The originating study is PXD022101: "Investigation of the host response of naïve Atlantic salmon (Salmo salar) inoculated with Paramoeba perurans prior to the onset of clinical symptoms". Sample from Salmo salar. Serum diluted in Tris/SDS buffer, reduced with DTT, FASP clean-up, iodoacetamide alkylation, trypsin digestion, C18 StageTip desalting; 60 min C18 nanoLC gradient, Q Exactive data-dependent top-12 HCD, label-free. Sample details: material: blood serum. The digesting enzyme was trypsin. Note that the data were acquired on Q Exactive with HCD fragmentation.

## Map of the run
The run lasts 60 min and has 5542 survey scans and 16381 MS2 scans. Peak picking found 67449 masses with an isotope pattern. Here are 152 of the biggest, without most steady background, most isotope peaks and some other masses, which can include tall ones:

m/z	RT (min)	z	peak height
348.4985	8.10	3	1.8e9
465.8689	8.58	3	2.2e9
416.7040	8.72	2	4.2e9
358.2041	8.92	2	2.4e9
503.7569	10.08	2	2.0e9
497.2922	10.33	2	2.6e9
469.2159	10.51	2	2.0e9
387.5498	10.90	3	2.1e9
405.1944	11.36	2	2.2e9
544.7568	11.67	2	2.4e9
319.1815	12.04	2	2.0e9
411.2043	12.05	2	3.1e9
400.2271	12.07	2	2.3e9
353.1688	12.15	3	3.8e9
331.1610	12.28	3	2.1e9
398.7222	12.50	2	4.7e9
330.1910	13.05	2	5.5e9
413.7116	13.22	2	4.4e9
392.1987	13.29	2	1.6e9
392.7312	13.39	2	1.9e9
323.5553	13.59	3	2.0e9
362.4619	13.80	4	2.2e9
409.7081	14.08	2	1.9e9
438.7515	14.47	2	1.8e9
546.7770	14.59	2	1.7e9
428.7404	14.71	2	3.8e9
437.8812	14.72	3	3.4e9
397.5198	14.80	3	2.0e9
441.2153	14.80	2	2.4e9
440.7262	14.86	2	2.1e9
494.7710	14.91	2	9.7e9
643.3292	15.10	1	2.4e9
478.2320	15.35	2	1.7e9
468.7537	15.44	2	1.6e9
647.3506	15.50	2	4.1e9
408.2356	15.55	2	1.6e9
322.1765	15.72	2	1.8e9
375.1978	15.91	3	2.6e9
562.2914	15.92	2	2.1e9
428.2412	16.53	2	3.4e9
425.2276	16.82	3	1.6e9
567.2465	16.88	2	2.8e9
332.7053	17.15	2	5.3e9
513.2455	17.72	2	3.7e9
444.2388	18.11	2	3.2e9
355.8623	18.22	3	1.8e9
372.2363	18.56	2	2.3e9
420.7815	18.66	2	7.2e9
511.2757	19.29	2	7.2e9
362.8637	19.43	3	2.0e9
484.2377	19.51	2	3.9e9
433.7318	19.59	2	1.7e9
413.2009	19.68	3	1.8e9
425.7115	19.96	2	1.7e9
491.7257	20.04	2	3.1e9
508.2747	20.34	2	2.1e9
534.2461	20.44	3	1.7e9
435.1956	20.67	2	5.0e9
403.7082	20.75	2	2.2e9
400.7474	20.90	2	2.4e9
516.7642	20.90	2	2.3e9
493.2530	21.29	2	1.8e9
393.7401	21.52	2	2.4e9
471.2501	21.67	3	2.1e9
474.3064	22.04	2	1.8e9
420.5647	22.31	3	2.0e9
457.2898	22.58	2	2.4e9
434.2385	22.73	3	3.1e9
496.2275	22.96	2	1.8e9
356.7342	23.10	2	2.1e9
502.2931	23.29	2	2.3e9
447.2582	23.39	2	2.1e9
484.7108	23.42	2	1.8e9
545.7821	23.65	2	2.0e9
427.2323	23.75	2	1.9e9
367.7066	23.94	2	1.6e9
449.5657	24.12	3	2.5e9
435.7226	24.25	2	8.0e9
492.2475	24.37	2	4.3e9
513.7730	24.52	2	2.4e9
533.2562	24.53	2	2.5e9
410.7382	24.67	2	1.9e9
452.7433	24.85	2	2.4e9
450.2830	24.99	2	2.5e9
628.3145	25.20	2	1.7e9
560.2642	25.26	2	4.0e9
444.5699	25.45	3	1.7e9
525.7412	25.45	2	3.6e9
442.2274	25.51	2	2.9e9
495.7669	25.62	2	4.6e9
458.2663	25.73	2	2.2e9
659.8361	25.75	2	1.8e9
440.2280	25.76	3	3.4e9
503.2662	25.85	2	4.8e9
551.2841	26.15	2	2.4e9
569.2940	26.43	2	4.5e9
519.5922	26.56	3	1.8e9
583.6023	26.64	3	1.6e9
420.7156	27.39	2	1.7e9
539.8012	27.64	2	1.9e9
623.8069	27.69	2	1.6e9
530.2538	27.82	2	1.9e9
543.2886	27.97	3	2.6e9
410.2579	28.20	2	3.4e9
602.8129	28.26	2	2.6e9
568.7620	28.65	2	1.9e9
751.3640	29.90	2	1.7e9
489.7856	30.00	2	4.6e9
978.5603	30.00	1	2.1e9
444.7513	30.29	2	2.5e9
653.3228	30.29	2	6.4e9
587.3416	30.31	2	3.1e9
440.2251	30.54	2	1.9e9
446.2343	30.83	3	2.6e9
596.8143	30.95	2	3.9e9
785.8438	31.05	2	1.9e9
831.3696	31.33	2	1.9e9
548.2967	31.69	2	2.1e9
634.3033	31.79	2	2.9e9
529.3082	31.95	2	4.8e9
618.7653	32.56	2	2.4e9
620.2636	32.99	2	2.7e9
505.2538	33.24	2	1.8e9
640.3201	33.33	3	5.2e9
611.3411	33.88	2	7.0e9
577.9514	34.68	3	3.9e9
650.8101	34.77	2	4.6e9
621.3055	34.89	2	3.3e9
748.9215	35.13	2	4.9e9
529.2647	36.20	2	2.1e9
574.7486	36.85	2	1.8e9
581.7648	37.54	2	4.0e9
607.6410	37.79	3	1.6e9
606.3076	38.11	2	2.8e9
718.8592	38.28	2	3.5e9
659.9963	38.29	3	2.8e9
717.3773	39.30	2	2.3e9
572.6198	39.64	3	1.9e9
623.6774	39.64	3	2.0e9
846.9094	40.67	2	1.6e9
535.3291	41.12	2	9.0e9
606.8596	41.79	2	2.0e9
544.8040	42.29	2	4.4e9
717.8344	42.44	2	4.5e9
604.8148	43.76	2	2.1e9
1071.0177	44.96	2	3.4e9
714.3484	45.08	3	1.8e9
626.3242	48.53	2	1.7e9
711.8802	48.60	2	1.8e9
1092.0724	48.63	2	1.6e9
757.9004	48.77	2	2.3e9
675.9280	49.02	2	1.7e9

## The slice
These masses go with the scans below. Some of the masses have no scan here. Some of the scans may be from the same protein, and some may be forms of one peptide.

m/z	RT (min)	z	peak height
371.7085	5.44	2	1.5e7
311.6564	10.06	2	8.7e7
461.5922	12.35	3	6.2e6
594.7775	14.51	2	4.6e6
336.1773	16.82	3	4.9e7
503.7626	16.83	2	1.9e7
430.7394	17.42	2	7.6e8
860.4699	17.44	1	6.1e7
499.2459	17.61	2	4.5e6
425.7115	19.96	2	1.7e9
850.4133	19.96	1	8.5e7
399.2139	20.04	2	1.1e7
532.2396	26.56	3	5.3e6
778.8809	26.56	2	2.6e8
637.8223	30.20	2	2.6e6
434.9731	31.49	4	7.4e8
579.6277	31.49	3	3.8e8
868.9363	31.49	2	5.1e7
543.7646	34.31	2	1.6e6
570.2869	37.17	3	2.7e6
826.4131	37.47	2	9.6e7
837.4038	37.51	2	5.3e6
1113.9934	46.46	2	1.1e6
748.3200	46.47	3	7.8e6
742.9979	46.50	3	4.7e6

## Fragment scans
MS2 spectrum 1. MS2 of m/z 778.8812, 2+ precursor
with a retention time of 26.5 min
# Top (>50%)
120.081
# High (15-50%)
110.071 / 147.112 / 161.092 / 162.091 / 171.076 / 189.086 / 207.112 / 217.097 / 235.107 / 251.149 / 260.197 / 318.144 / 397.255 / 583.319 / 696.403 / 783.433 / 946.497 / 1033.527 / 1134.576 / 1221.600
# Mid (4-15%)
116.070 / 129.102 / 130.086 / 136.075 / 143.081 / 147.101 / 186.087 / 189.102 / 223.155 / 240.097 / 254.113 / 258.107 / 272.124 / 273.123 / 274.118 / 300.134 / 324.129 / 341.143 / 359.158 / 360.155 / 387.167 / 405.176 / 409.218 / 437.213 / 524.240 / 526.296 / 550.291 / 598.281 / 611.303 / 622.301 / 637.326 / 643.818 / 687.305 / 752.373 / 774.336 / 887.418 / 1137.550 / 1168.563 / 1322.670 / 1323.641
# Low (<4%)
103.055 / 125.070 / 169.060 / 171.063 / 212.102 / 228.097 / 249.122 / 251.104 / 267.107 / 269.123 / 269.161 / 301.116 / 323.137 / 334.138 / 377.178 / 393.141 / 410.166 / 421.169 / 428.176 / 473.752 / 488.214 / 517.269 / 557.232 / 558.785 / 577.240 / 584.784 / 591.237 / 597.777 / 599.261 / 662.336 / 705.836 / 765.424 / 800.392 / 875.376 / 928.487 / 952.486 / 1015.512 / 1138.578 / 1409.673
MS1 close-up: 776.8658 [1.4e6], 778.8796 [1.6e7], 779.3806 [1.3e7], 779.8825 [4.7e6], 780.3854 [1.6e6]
Marked peaks:
y1 147.112
y2 260.197
y3 397.255
y4 526.296
y5 583.319
y6 696.403
y7 783.433
y8 946.497
y8^2 473.752
y9 1033.527
y9^2 517.269
y10 1134.576
y11 1221.600
y11^2 611.303
y13 1409.673
b2 235.107
b7 774.336
b13^2 705.836
y1-H2O 129.102
y1-NH3 130.086
y7-H2O 765.424
y8-H2O 928.487
y9-H2O 1015.512
y10-H2O^2 558.785
b2-H2O 217.097
b3-H2O 318.144
b4-H2O 405.176
a2 207.112
int. ST-CO 161.092
int. ST-H2O 171.076
int. ST 189.086
int. HL-CO 223.155
int. SY 251.104
int. HL 251.149
int. EH 267.107
int. GEH 324.129
int. LGEH 437.213
Imm-H 110.071
Imm-F 120.081
Imm-Y 136.075
Candidate: FSTSTSYSLGEHLK (confidence 99%)

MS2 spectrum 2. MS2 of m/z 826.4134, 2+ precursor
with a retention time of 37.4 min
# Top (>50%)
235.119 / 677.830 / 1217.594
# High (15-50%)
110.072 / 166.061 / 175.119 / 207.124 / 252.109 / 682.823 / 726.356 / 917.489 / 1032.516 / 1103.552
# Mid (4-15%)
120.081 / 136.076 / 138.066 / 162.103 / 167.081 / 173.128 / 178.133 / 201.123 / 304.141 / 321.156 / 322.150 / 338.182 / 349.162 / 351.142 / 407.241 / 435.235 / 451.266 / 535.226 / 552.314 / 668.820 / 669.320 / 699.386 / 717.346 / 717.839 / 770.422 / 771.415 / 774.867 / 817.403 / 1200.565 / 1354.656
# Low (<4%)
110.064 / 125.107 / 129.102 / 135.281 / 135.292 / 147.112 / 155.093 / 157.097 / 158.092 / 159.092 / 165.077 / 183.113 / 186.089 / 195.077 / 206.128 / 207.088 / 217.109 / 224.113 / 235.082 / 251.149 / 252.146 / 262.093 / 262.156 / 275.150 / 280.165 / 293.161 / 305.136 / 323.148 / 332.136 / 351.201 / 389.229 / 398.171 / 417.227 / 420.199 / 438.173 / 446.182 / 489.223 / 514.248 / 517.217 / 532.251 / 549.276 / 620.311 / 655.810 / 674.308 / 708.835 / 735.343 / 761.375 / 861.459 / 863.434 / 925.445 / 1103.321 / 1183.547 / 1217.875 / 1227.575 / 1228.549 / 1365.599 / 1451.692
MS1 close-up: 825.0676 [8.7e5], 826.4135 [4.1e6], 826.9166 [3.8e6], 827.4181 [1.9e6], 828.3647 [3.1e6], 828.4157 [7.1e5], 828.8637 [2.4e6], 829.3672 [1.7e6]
Marked peaks:
y1 175.119
y2 338.182
y3 451.266
y4 552.314
y5 699.386
y6 770.422
y7 917.489
y8 1032.516
y9 1103.552
y10 1217.594
y11 1354.656
y11^2 677.830
y12^2 726.356
b2 201.123
b4 435.235
b5 549.276
b6 620.311
b7 735.343
y1-NH3 158.092
y2-NH3 321.156
y10-NH3 1200.565
y11-H2O^2 668.820
y11-NH3^2 669.320
y12-H2O^2 717.346
y12-NH3^2 717.839
b2-H2O 183.113
b3-H2O 280.165
b4-H2O 417.227
b5-NH3 532.251
b11-H2O 1183.547
a2 173.128
a4 407.241
parent-H2O^2 817.403
int. NA 186.089
int. PH-CO 207.124
int. HN-CO 224.113
int. PH 235.119
int. HN 252.109
int. SPH-H2O 304.141
int. SPH 322.150
int. HNA 323.148
int. PHN 349.162
int. PHNA 420.199
int. HNAD 438.173
int. PHNAD 535.226
Imm-H 110.072
Imm-F 120.081
Imm-Y 136.076
Candidate: LSPHNADFAFTLYR (confidence 99%)

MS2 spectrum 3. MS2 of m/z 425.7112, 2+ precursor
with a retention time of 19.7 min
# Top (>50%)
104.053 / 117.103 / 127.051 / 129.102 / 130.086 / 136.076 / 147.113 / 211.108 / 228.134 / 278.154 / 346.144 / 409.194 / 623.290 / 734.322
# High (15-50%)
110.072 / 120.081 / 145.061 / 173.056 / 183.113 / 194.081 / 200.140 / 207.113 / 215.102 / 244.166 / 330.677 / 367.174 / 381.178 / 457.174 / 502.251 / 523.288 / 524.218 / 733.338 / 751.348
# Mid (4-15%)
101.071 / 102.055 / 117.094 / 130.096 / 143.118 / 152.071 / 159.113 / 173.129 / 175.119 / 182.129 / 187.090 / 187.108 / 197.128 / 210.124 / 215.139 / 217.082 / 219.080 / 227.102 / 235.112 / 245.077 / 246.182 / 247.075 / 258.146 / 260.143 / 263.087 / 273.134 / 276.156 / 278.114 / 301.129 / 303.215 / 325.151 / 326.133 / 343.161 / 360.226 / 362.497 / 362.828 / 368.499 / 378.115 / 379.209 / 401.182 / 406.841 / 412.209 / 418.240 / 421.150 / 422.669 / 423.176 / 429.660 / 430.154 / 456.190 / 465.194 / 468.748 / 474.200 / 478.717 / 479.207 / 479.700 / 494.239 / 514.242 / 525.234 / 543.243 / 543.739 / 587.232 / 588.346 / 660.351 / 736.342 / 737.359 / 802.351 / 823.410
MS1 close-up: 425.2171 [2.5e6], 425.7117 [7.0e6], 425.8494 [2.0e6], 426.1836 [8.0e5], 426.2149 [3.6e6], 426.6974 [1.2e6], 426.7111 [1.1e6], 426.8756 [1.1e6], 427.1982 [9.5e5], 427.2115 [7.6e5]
Marked peaks:
y1 147.113
y2 278.154
y3 409.194
y4 524.218
y5 623.290
y6 751.348
b2 228.134
y1-H2O 129.102
y1-NH3 130.086
y2-H2O 260.143
y6-H2O 733.338
y6-NH3 734.322
y6-H2O^2 367.174
b2-H2O 210.124
b2-NH3 211.108
a2 200.140
int. QVD 343.161
int. VDM 346.144
int. DMM 378.115
int. QVDM 474.200
Imm-Q 101.071
Imm-M 104.053
Candidate: VQVDMMK (confidence 99%)

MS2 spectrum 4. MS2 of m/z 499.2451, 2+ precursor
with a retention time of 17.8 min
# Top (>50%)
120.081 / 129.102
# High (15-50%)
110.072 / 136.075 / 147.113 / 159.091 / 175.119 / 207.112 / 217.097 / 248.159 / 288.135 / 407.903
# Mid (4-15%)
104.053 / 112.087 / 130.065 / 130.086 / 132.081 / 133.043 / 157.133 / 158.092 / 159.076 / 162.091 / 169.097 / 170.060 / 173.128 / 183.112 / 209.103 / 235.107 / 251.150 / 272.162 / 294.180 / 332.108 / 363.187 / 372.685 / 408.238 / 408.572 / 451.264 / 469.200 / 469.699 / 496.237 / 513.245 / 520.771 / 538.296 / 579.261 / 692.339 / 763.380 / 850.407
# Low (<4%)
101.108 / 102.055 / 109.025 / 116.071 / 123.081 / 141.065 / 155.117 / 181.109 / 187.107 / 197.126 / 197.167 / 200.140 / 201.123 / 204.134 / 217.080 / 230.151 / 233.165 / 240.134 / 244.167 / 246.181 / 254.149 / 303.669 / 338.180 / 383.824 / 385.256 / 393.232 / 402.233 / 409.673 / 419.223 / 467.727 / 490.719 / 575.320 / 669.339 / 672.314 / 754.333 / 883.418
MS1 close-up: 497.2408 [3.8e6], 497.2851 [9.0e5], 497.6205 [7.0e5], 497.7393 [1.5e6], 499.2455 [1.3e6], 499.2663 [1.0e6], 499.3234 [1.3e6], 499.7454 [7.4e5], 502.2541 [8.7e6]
Marked peaks:
y1 147.113
y2 248.159
y3 363.187
y5 579.261
y6 692.339
y7 763.380
y8 850.407
b2 235.107
b4 419.223
y1-H2O 129.102
y1-NH3 130.086
y2-H2O 230.151
b2-H2O 217.097
b3-H2O 288.135
a2 207.112
int. SAI-H2O 254.149
int. SAI 272.162
int. SED 332.108
Imm-K 101.108
Imm-E 102.055
Imm-F 120.081
Candidate: FSAISEDTK (confidence 99%)

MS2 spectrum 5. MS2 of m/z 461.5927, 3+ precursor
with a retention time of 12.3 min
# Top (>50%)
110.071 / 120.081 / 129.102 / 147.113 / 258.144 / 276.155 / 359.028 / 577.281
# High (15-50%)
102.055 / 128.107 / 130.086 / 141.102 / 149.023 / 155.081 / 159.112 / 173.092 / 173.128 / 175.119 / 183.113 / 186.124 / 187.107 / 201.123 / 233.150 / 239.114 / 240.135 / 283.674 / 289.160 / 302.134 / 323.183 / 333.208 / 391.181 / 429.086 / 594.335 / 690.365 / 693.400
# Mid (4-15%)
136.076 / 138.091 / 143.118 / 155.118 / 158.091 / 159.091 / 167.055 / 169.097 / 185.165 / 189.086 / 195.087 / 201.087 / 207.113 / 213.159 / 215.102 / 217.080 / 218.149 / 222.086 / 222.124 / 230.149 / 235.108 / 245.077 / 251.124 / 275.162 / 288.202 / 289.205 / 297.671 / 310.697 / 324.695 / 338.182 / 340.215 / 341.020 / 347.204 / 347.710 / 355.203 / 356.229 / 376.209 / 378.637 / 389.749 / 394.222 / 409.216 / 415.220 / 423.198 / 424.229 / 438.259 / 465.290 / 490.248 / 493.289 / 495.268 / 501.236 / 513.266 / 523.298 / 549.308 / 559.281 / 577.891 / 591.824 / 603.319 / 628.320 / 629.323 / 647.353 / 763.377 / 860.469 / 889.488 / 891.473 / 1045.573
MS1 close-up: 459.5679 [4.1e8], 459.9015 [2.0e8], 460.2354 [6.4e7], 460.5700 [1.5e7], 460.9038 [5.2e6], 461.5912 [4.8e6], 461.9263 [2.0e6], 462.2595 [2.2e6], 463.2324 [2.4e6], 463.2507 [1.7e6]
Marked peaks:
y1 147.113
y2 276.155
y3 391.181
y4 490.248
y5 577.281
y6 690.365
y8 860.469
y10^2 591.824
b2 201.123
b3 338.182
b4 523.298
b5 594.335
b5^2 297.671
b6 693.400
b6^2 347.204
y1-H2O 129.102
y1-NH3 130.086
y2-H2O 258.144
b2-H2O 183.113
b5-NH3^2 289.160
b8-H2O^2 438.259
a2 173.128
int. SVD 302.134
int. K(cam)AV 356.229
int. HK(cam)A 394.222
int. LSVD 415.220
int. THK(cam) 424.229
int. HK(cam)AV 493.289
int. THK(cam)A 495.268
Imm-E 102.055
Imm-H 110.071
Candidate: VTHK(cam)AVLSVDEK (confidence 80%); alternatively VTH(cam)KAVLSVDEK (confidence 5%)

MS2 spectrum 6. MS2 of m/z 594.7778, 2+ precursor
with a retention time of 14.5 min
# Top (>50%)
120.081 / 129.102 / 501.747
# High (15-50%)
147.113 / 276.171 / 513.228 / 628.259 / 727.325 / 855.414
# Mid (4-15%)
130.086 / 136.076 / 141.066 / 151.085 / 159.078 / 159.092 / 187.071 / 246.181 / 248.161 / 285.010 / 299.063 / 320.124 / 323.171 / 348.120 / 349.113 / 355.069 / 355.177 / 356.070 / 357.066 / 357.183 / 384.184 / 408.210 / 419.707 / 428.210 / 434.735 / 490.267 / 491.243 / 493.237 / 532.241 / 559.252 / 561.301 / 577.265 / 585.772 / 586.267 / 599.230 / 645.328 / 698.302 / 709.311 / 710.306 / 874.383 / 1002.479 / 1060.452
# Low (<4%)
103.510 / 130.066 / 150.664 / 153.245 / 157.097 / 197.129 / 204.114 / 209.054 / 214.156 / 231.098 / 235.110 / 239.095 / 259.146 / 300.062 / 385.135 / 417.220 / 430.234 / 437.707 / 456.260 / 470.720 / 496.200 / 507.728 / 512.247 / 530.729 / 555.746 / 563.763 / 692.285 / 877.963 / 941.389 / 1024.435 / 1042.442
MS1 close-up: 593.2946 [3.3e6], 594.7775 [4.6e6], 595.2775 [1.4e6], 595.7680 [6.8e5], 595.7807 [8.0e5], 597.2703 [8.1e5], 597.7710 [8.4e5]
Marked peaks:
y1 147.113
y2 248.161
y4 491.243
y5 628.259
y6 727.325
y7 855.414
y7^2 428.210
y8 1002.479
y8^2 501.747
y9^2 559.252
b2 187.071
b5 561.301
b6 698.302
b8 941.389
b9 1042.442
y1-H2O 129.102
y1-NH3 130.086
y6-H2O 709.311
y6-NH3 710.306
y7-NH3^2 419.707
y8-NH3^2 493.237
b9-H2O 1024.435
a2 159.078
parent-H2O^2 585.772
parent-NH3^2 586.267
int. FK 276.171
int. DFKV 490.267
int. FKVD(na) 512.247
Imm-F 120.081
Candidate: ADFKVDENTK plus a sodium ion in place of a proton (+21.982 Da), site not determined (confidence 90%)

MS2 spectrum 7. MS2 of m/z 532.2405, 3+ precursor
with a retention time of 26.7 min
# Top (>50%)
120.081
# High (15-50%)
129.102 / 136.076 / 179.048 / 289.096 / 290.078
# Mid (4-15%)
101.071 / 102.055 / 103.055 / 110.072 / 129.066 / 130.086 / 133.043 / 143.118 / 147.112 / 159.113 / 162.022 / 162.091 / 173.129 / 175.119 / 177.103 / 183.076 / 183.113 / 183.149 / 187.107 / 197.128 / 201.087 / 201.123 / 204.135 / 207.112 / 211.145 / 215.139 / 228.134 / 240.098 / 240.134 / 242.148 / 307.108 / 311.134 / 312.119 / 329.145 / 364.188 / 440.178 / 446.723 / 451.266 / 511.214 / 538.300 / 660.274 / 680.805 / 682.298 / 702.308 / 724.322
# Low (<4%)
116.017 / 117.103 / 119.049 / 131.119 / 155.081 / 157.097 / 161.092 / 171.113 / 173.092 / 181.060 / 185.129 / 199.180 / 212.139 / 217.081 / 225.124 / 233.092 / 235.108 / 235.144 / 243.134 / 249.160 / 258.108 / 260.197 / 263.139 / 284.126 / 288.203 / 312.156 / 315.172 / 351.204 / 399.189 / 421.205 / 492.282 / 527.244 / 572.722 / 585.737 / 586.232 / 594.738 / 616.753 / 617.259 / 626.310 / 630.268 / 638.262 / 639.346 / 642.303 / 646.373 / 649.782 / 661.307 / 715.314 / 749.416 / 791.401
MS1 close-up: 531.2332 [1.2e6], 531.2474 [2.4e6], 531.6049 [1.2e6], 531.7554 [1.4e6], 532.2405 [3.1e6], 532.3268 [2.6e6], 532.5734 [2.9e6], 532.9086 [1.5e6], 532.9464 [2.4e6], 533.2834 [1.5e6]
Marked peaks: none
Candidate: unassigned

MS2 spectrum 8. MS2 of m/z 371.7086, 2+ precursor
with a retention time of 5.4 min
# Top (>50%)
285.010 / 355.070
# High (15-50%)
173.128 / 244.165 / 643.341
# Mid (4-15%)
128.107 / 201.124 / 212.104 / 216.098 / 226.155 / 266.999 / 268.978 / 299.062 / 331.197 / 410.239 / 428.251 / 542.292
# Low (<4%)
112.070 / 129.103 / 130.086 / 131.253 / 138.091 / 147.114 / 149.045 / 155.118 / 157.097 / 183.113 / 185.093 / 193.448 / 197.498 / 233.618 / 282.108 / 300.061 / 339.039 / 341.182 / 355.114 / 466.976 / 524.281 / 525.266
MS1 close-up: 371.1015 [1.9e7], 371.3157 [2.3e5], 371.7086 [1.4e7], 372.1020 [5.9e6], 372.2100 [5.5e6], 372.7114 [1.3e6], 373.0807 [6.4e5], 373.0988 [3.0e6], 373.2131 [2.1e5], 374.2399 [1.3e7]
Marked peaks:
y1 147.114
y2 244.165
y3 331.197
y4 428.251
y5 542.292
y6 643.341
b2 201.124
y1-H2O 129.103
y1-NH3 130.086
y2-H2O 226.155
y4-H2O 410.239
y5-H2O 524.281
y5-NH3 525.266
b2-H2O 183.113
a2 173.128
Candidate: VTNPSPK (confidence 99%)

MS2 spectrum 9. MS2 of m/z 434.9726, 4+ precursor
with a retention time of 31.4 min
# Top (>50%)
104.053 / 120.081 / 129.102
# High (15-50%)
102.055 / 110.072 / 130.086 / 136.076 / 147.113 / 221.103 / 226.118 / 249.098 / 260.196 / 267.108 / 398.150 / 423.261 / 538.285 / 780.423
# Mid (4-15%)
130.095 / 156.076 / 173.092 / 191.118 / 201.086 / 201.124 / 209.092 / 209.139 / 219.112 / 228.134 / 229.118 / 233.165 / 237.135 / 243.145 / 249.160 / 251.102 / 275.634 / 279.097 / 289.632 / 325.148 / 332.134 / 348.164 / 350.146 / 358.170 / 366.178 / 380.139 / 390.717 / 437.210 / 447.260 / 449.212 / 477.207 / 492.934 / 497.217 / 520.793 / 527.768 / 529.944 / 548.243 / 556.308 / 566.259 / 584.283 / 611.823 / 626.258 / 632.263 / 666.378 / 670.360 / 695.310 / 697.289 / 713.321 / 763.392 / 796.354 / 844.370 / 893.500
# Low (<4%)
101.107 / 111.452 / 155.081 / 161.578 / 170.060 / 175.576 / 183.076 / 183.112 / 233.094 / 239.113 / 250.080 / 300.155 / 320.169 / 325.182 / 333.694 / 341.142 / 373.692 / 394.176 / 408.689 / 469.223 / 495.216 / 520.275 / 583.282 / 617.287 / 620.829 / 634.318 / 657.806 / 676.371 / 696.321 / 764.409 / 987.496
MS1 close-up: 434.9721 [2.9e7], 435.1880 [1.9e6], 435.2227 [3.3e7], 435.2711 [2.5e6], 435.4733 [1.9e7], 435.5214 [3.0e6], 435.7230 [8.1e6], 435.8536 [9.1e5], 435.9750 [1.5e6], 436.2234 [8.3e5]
Marked peaks:
y1 147.113
y2 260.196
y3 423.261
y4 538.285
y5 666.378
y5^2 333.694
y6 780.423
y6^2 390.717
y7 893.500
y7^2 447.260
y8^2 520.793
y9^2 556.308
y10^2 620.829
y11^2 670.360
y12^3 492.934
b3 398.150
b4 497.217
b5 626.258
b6 697.289
b7 844.370
b11^2 657.806
y1-H2O 129.102
y1-NH3 130.086
y4-H2O 520.275
y5-NH3^2 325.182
y6-NH3 763.392
y10-H2O^2 611.823
b3-H2O 380.139
a2 233.094
a4 469.223
int. EA-CO 173.092
int. EA-H2O 183.076
int. AF-CO 191.118
int. EA 201.086
int. VE-CO 201.124
int. HV-CO 209.139
int. AF 219.112
int. IN 228.134
int. VE 229.118
int. HV 237.135
int. EH-CO 239.113
int. NK 243.145
int. EH-H2O 249.098
int. DY-CO 251.102
int. EH 267.108
int. DY 279.097
int. VEA 300.155
int. EHV-H2O 348.164
int. NKD 358.170
int. EHV 366.178
int. HVEA 437.210
int. EHVE 495.216
Imm-K 101.107
Imm-E 102.055
Imm-M 104.053
Imm-H 110.072
Imm-F 120.081
Imm-Y 136.076
Candidate: MEHVEAFINKDYLK (confidence 99%)

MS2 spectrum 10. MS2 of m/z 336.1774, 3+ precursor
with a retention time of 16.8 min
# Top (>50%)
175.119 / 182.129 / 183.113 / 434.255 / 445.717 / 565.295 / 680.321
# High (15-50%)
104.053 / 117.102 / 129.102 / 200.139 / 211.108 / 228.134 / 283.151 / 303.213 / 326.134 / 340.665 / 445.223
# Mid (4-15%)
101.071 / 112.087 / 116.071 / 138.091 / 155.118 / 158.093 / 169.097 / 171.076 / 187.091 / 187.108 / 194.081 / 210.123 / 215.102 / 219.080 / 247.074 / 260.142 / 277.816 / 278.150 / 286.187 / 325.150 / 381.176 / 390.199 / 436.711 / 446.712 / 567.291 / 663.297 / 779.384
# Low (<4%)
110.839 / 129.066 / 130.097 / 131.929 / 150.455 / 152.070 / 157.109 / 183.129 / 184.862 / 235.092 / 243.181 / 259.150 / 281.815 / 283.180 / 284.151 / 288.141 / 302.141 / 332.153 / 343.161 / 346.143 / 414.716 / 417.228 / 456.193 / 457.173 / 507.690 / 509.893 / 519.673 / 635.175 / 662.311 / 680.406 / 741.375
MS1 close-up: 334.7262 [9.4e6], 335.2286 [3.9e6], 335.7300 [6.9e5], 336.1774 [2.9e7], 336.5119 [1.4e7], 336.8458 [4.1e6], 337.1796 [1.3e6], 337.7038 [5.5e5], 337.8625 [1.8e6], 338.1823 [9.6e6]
Relative to scan 3, this peptide measures about 156.10 Da heavier. Recurring here: scan 3's b2. Moved by the same mass: scan 3's y1 to 303.213 (y2 here), y2 to 434.255 (y3 here), y3 to 565.295 (y4 here), y4 to 680.321 (y5 here), y5 to 779.384 (y6 here).
Marked peaks:
y1 175.119
y2 303.213
y3 434.255
y4 565.295
y4^2 283.151
y5 680.321
y5^2 340.665
y6 779.384
y6^2 390.199
b2 228.134
y1-H2O 157.109
y1-NH3 158.093
y2-NH3 286.187
y3-NH3 417.228
y5-H2O 662.311
y5-NH3 663.297
y5-NH3^2 332.153
y7-H2O^2 445.223
y7-NH3^2 445.717
b2-H2O 210.123
b2-NH3 211.108
a2 200.139
int. VD-CO 187.108
int. VD 215.102
int. DM-CO 219.080
int. DM 247.074
int. MK 260.142
int. QVD 343.161
int. VDM 346.143
Imm-Q 101.071
Imm-M 104.053
Imm-R-NH3 112.087
Candidate: VQVDMMKR (confidence 99%)

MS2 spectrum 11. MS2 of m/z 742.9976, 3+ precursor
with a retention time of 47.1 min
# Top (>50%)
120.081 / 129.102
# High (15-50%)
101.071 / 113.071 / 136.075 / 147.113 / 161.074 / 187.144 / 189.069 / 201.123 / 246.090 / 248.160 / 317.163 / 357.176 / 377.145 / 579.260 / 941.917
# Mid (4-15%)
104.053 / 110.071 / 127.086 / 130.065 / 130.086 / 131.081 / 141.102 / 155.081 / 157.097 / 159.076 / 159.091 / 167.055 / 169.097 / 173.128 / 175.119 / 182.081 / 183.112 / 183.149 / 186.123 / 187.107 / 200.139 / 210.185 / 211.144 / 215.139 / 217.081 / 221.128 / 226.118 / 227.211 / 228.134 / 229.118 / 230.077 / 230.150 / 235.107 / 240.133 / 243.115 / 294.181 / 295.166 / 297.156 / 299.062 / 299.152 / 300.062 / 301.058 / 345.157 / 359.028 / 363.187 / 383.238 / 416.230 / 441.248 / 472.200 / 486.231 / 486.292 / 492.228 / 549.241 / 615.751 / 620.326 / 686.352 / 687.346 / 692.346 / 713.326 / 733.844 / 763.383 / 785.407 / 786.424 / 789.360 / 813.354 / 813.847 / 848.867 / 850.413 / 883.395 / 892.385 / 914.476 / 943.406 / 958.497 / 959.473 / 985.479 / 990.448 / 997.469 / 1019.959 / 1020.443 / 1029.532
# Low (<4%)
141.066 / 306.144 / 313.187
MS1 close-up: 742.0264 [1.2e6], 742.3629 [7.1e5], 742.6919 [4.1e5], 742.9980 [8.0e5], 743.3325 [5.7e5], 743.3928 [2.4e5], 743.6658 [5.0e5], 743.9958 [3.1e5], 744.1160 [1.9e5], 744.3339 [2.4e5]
Against scan 4, this peptide measures about 1229.50 Da heavier. Recurring here: scan 4's y1, y2, y3, y5, y6, y7 and y8.
Marked peaks:
y1 147.113
y2 248.160
y3 363.187
y4 492.228
y5 579.260
y6 692.346
y7 763.383
y8 850.413
y9 997.469
y15^2 813.354
y16^2 848.867
y17^2 892.385
y18^2 941.917
y20^2 1019.959
b2 189.069
b3 246.090
b4 345.157
y1-H2O 129.102
y1-NH3 130.086
y2-H2O 230.150
a2 161.074
a4 317.163
int. SAF 306.144
Imm-M 104.053
Imm-F 120.081
Candidate: GMGVVSAFGDTADFSAISEDTK and a sodium ion in place of a proton (+21.982 Da), position not fixed by the fragments (confidence 90%)

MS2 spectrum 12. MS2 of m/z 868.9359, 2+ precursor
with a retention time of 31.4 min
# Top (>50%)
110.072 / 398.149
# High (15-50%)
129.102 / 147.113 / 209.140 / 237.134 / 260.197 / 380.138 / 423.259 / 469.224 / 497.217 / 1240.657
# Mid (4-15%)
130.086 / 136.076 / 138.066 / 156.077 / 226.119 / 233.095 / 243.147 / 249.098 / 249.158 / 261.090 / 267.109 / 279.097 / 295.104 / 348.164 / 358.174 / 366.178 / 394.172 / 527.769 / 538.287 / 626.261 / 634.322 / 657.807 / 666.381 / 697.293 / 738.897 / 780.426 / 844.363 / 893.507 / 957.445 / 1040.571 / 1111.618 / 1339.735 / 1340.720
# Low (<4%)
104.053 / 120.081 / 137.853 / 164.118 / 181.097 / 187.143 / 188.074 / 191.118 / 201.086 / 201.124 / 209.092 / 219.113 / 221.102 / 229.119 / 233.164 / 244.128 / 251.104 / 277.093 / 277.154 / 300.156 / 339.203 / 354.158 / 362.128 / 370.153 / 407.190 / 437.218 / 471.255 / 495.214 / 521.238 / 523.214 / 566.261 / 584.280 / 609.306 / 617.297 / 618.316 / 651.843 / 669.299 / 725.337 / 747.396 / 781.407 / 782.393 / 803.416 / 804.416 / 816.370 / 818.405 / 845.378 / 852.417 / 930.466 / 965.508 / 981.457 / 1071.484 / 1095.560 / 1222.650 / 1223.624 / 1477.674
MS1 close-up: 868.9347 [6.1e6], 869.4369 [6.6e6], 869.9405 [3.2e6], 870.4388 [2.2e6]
The same neutral mass as scan 9, at another charge and at about the same time. Shared peaks include scan 9's b11^2, y1, y2, y3, y4, y5, y6 and y7.
Marked peaks:
y1 147.113
y2 260.197
y3 423.259
y4 538.287
y5 666.381
y6 780.426
y7 893.507
y8 1040.571
y9 1111.618
y10 1240.657
y11 1339.735
y12^2 738.897
y13^2 803.416
b2 261.090
b3 398.149
b4 497.217
b5 626.261
b6 697.293
b7 844.363
b8 957.445
b9 1071.484
b11^2 657.807
b12 1477.674
y1-H2O 129.102
y1-NH3 130.086
y10-H2O 1222.650
y10-NH3 1223.624
b3-H2O 380.138
a2 233.095
a3 370.153
a4 469.224
a6 669.299
a7 816.370
int. AF-CO 191.118
int. EA 201.086
int. VE-CO 201.124
int. HV-CO 209.140
int. AF 219.113
int. VE 229.119
int. HV 237.134
int. NK 243.147
int. KD 244.128
int. EH-H2O 249.098
int. YL-CO 249.158
int. DY-CO 251.104
int. EH 267.109
int. YL 277.154
int. DY 279.097
int. VEA 300.156
int. EHV-H2O 348.164
int. NKD 358.174
int. EHV 366.178
int. KDY 407.190
int. INKD 471.255
int. NKDY 521.238
Imm-M 104.053
Imm-H 110.072
Imm-F 120.081
Imm-Y 136.076
Candidate: MEHVEAFINKDYLK (confidence 99%)

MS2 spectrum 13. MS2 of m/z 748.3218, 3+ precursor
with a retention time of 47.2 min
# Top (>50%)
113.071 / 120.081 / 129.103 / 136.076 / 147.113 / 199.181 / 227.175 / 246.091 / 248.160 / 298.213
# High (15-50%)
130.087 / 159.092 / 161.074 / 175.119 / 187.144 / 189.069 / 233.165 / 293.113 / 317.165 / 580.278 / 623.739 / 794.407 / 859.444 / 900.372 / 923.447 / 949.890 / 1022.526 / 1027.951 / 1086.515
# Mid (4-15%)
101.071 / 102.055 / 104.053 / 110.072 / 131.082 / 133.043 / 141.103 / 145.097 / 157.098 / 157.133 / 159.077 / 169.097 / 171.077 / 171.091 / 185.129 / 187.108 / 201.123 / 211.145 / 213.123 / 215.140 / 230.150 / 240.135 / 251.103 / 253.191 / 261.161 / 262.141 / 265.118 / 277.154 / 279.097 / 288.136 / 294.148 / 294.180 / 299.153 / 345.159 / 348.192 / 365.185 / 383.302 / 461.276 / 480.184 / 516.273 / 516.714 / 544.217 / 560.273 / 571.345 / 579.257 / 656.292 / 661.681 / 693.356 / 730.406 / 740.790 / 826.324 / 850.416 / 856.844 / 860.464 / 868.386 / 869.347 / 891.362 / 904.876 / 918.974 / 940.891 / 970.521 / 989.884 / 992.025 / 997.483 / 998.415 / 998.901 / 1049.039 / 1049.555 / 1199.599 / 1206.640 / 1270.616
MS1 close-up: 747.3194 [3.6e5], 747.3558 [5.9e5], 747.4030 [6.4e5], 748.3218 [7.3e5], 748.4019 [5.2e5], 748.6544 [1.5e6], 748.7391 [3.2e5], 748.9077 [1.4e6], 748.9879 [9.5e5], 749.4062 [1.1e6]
Marked peaks:
y1 147.113
y2 248.160
y5 579.257
y8 850.416
y9 997.483
y16^2 856.844
y17^2 900.372
y20^2 1027.951
b2 189.069
b3 246.091
b4 345.159
y1-H2O 129.103
y1-NH3 130.087
y2-H2O 230.150
y17-H2O^2 891.362
y18-H2O^2 940.891
a2 161.074
a4 317.165
int. MGV 288.136
Imm-E 102.055
Imm-M 104.053
Imm-F 120.081
Candidate: GMGVVSAFGDTADFSAISEDTK + a calcium ion in place of two protons (+37.947 Da) (site open) (confidence 40%); alternatively something else (confidence 60%)

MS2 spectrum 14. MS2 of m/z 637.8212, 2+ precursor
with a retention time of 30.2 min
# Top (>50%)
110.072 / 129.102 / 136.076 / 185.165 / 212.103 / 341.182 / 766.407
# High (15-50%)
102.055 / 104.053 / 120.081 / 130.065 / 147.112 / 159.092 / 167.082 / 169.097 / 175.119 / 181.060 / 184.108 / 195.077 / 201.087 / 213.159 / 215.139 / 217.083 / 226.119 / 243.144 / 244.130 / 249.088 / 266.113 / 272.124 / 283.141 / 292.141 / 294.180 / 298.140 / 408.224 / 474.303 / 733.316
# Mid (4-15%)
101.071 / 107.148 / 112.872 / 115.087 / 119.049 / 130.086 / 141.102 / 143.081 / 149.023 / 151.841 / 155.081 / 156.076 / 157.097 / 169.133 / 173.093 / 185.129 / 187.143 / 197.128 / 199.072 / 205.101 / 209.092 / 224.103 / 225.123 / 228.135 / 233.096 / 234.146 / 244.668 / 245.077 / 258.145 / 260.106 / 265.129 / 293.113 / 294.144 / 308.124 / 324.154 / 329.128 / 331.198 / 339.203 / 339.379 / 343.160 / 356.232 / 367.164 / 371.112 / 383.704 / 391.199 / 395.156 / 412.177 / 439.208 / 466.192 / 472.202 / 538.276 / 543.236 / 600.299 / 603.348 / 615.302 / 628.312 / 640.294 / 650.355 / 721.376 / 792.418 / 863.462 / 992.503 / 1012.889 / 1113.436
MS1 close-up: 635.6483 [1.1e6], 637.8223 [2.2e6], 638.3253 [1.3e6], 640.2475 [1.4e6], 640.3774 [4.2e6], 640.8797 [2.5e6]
Marked peaks:
y2 294.180
y3 408.224
y5 650.355
y6 721.376
y7 792.418
y8 863.462
y9 992.503
b2 212.103
b3 283.141
b4 412.177
y3-NH3 391.199
b2-NH3 195.077
b3-H2O 265.129
b3-NH3 266.113
b4-NH3 395.156
b5-NH3 466.192
a2 184.108
int. AEA 272.124
int. PAE 298.140
int. AEAA 343.160
int. INK 356.232
Imm-E 102.055
Imm-F 120.081
Candidate: NPAEAAAEINKF (confidence 99%)

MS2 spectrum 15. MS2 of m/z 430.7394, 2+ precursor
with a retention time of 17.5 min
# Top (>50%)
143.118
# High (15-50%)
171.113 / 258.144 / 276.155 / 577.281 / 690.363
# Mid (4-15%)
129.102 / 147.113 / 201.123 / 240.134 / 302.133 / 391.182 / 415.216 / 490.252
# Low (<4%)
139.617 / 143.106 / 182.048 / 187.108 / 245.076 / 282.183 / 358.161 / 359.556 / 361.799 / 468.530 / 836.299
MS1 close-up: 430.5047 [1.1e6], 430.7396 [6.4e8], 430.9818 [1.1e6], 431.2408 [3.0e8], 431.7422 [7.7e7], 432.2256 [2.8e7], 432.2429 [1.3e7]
Marked peaks:
y1 147.113
y2 276.155
y3 391.182
y4 490.252
y5 577.281
y6 690.363
b2 171.113
y1-H2O 129.102
y2-H2O 258.144
a2 143.118
int. SV 187.108
int. LS 201.123
int. DE 245.076
int. SVD 302.133
int. LSVD 415.216
Candidate: AVLSVDEK (confidence 99%)

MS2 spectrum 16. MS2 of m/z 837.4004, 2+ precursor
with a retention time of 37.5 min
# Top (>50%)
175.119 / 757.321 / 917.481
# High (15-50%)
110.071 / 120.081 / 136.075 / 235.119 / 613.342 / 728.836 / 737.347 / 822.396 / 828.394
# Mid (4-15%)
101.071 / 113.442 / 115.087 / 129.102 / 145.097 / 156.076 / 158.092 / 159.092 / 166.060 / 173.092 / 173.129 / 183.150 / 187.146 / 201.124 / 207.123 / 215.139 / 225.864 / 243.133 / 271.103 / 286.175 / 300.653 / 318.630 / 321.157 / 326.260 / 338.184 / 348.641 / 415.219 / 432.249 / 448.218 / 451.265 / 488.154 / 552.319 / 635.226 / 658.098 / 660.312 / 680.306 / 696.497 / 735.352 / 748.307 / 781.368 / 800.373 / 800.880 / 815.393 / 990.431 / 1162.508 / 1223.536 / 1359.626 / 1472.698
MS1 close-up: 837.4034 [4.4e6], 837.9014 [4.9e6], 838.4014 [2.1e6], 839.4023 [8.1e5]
Marked peaks:
y1 175.119
y2 338.184
y3 451.265
y4 552.319
y7 917.481
y12^2 737.347
b2 201.124
b7 757.321
b11 1223.536
y1-NH3 158.092
y2-NH3 321.157
y11-NH3 1359.626
y11-NH3^2 680.306
y12-NH3^2 728.836
b12-NH3^2 660.312
a2 173.129
parent-H2O^2 828.394
int. TL-CO 187.146
int. PH-CO 207.123
int. TL 215.139
int. PH 235.119
Imm-H 110.071
Imm-F 120.081
Imm-Y 136.075
Candidate: LSPHNADFAFTLYR plus a sodium ion in place of a proton (+21.982 Da), site not determined (confidence 40%); alternatively something else (confidence 60%)

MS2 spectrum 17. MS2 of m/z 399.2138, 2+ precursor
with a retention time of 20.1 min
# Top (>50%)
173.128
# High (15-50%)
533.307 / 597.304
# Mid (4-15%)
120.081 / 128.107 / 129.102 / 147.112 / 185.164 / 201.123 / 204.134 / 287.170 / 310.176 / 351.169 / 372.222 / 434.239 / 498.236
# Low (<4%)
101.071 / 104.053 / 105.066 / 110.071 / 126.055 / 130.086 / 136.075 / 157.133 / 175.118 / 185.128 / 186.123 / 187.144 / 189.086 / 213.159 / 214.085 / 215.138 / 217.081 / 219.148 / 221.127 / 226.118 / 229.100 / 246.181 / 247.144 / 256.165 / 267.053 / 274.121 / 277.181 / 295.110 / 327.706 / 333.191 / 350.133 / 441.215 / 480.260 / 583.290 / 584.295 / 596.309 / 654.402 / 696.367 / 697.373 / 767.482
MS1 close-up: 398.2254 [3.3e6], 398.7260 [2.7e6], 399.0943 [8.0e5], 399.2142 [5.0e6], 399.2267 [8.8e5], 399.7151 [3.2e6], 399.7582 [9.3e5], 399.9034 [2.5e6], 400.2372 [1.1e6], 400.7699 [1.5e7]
Marked peaks:
y1 147.112
y2 204.134
y3 351.169
y4 498.236
y5 597.304
b2 201.123
y1-H2O 129.102
y1-NH3 130.086
y2-H2O 186.123
y3-CH4SO 287.170
y4-CH4SO 434.239
y5-CH4SO 533.307
a2 173.128
int. IV-CO 185.164
int. IV 213.159
int. VF-CO 219.148
int. VF 247.144
int. FM(ox) 295.110
Imm-M 104.053
Imm-F 120.081
Candidate: SIVFM(ox)GK (confidence 99%)

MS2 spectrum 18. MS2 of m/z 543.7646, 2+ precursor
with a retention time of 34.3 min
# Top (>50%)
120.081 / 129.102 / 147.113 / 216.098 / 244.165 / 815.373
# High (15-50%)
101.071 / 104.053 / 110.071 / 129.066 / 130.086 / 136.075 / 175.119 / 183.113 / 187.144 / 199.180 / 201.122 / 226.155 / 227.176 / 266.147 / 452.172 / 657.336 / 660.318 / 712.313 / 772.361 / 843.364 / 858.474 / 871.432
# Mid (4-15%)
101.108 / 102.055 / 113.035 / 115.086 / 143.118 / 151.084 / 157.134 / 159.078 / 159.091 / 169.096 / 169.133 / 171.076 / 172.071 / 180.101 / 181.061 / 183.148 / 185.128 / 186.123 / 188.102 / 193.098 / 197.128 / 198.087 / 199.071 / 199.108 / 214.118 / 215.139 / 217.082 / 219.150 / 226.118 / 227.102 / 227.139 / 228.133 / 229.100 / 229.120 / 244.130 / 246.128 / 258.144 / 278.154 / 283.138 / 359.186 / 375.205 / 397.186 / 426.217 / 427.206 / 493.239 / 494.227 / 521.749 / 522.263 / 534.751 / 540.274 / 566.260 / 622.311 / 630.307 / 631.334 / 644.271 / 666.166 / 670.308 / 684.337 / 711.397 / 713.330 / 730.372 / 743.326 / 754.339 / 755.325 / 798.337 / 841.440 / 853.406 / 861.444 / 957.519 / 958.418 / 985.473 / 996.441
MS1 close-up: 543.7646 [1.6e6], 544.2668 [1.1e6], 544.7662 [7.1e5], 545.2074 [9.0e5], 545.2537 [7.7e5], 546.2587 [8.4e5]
Marked peaks:
y1 147.113
y2 244.165
y3 375.205
y6 772.361
y7 871.432
y8 985.473
y8^2 493.239
b2 216.098
b4 452.172
b7 843.364
y1-H2O 129.102
y1-NH3 130.086
y2-H2O 226.155
y2-NH3 227.139
b2-H2O 198.087
b2-NH3 199.071
a2 188.102
a7 815.373
parent-H2O^2 534.751
Imm-K 101.108
Imm-M 104.053
Imm-F 120.081
Candidate: TNVDIFMPK with a sodium ion in place of a proton (+21.982 Da); the site is not settled (confidence 90%)

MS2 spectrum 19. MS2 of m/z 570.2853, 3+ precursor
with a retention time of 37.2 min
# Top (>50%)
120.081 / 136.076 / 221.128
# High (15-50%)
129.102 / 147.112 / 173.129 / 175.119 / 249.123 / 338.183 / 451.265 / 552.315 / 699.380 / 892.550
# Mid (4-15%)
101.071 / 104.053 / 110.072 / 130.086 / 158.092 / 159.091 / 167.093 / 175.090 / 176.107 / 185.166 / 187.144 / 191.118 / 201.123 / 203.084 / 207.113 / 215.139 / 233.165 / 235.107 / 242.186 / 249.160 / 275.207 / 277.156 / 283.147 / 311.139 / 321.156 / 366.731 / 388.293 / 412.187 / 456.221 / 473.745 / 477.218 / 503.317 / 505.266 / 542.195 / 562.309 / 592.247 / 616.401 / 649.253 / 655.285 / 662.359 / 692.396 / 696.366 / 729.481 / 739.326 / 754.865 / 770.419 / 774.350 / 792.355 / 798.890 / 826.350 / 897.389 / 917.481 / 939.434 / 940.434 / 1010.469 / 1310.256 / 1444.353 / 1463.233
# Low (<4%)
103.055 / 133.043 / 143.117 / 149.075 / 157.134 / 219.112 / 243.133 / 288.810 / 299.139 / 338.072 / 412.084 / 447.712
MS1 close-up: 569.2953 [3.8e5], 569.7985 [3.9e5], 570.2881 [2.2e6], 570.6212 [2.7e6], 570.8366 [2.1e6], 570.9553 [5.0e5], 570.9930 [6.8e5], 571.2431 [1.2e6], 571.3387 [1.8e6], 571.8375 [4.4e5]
Against scan 2, the neutral mass is about 57.02 Da heavier. The peaks in common include that scan's b2, y1, y2, y3, y4, y5, y6 and y7. Moved by the same mass, divided by the ion's charge: scan 2's b7 to 792.355, y12^2 to 754.865.
Marked peaks:
y1 175.119
y2 338.183
y3 451.265
y4 552.315
y5 699.380
y6 770.419
y7 917.481
y12^2 754.865
b2 201.123
b7 792.355
b8 939.434
b9 1010.469
y1-NH3 158.092
y2-NH3 321.156
b7-H2O 774.350
a2 173.129
int. TL-CO 187.144
int. FA-CO 191.118
int. TL 215.139
int. FA 219.112
int. FT-CO 221.128
int. FT 249.123
int. LY-CO 249.160
int. LY 277.156
int. PH(cam)NA 477.218
int. PH(cam)NAD 592.247
Imm-H 110.072
Imm-F 120.081
Imm-Y 136.076
b8+i 940.434
Candidate: LSPH(cam)NADFAFTLYR (confidence 65%); alternatively LSPHNAD(cam)FAFTLYR (confidence 5%); alternatively something else (confidence 30%)

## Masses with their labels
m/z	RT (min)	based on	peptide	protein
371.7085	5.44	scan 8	VTNPSPK	Alpha-1-antitrypsin homolog (A0A1S3SAE4)
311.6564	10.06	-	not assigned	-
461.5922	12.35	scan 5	VTHK(cam)AVLSVDEK (site uncertain)	Alpha-1-antitrypsin homolog (A0A1S3SAE4)
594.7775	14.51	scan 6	ADFKVDENTK + a sodium ion in place of a proton (+21.982 Da) (site open)	Alpha-1-antitrypsin homolog (A0A1S3SAE4)
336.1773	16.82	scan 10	VQVDMMKR	Alpha-1-antitrypsin homolog (A0A1S3SAE4)
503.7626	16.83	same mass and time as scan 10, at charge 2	VQVDMMKR	Alpha-1-antitrypsin homolog (A0A1S3SAE4)
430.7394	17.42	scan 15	AVLSVDEK	Alpha-1-antitrypsin homolog (A0A1S3SAE4)
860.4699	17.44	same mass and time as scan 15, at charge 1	AVLSVDEK	Alpha-1-antitrypsin homolog (A0A1S3SAE4)
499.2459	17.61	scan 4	FSAISEDTK	Alpha-1-antitrypsin homolog (A0A1S3SAE4)
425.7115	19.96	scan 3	VQVDMMK	Alpha-1-antitrypsin homolog (A0A1S3SAE4)
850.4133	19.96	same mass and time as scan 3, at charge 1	VQVDMMK	Alpha-1-antitrypsin homolog (A0A1S3SAE4)
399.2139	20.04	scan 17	SIVFM(ox)GK	Alpha-1-antitrypsin homolog (A0A1S3SAE4)
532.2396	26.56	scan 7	not assigned	-
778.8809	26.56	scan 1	FSTSTSYSLGEHLK	Alpha-1-antitrypsin homolog (A0A1S3SAE4)
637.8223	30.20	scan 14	NPAEAAAEINKF	Alpha-1-antitrypsin homolog (A0A1S3SAE4)
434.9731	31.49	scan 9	MEHVEAFINKDYLK	Alpha-1-antitrypsin homolog (A0A1S3SAE4)
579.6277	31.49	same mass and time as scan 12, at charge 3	MEHVEAFINKDYLK	Alpha-1-antitrypsin homolog (A0A1S3SAE4)
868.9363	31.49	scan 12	MEHVEAFINKDYLK	Alpha-1-antitrypsin homolog (A0A1S3SAE4)
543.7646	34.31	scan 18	TNVDIFMPK + a sodium ion in place of a proton (+21.982 Da) (site open)	Alpha-1-antitrypsin homolog (A0A1S3SAE4)
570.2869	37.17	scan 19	LSPH(cam)NADFAFTLYR (uncertain)	Alpha-1-antitrypsin homolog (A0A1S3SAE4), if the peptide is right
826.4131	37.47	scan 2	LSPHNADFAFTLYR	Alpha-1-antitrypsin homolog (A0A1S3SAE4)
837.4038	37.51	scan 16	LSPHNADFAFTLYR plus a sodium ion in place of a proton (+21.982 Da), site not determined (only a guess)	Alpha-1-antitrypsin homolog (A0A1S3SAE4), if the peptide is right
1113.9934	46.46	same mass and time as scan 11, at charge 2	GMGVVSAFGDTADFSAISEDTK with a sodium ion in place of a proton (+21.982 Da); the site is not settled	Alpha-1-antitrypsin homolog (A0A1S3SAE4)
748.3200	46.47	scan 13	GMGVVSAFGDTADFSAISEDTK plus a calcium ion in place of two protons (+37.947 Da), site not determined (only a guess)	Alpha-1-antitrypsin homolog (A0A1S3SAE4), if the peptide is right
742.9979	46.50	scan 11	GMGVVSAFGDTADFSAISEDTK plus a sodium ion in place of a proton (+21.982 Da), site not determined	Alpha-1-antitrypsin homolog (A0A1S3SAE4)

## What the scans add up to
- Scans 1, 2, 3, 4, 5, 6, 8, 9, 10, 11, 12, 14, 15, 17 and 18: 14 peptides of Alpha-1-antitrypsin homolog (LOC106608112, A0A1S3SAE4). These scans cover residues 59-72, 181-192, 238-255, 292-305, 314-358, 364-375 and 413-426 of its 426 residues. Scans 13, 16 and 19 may belong here too.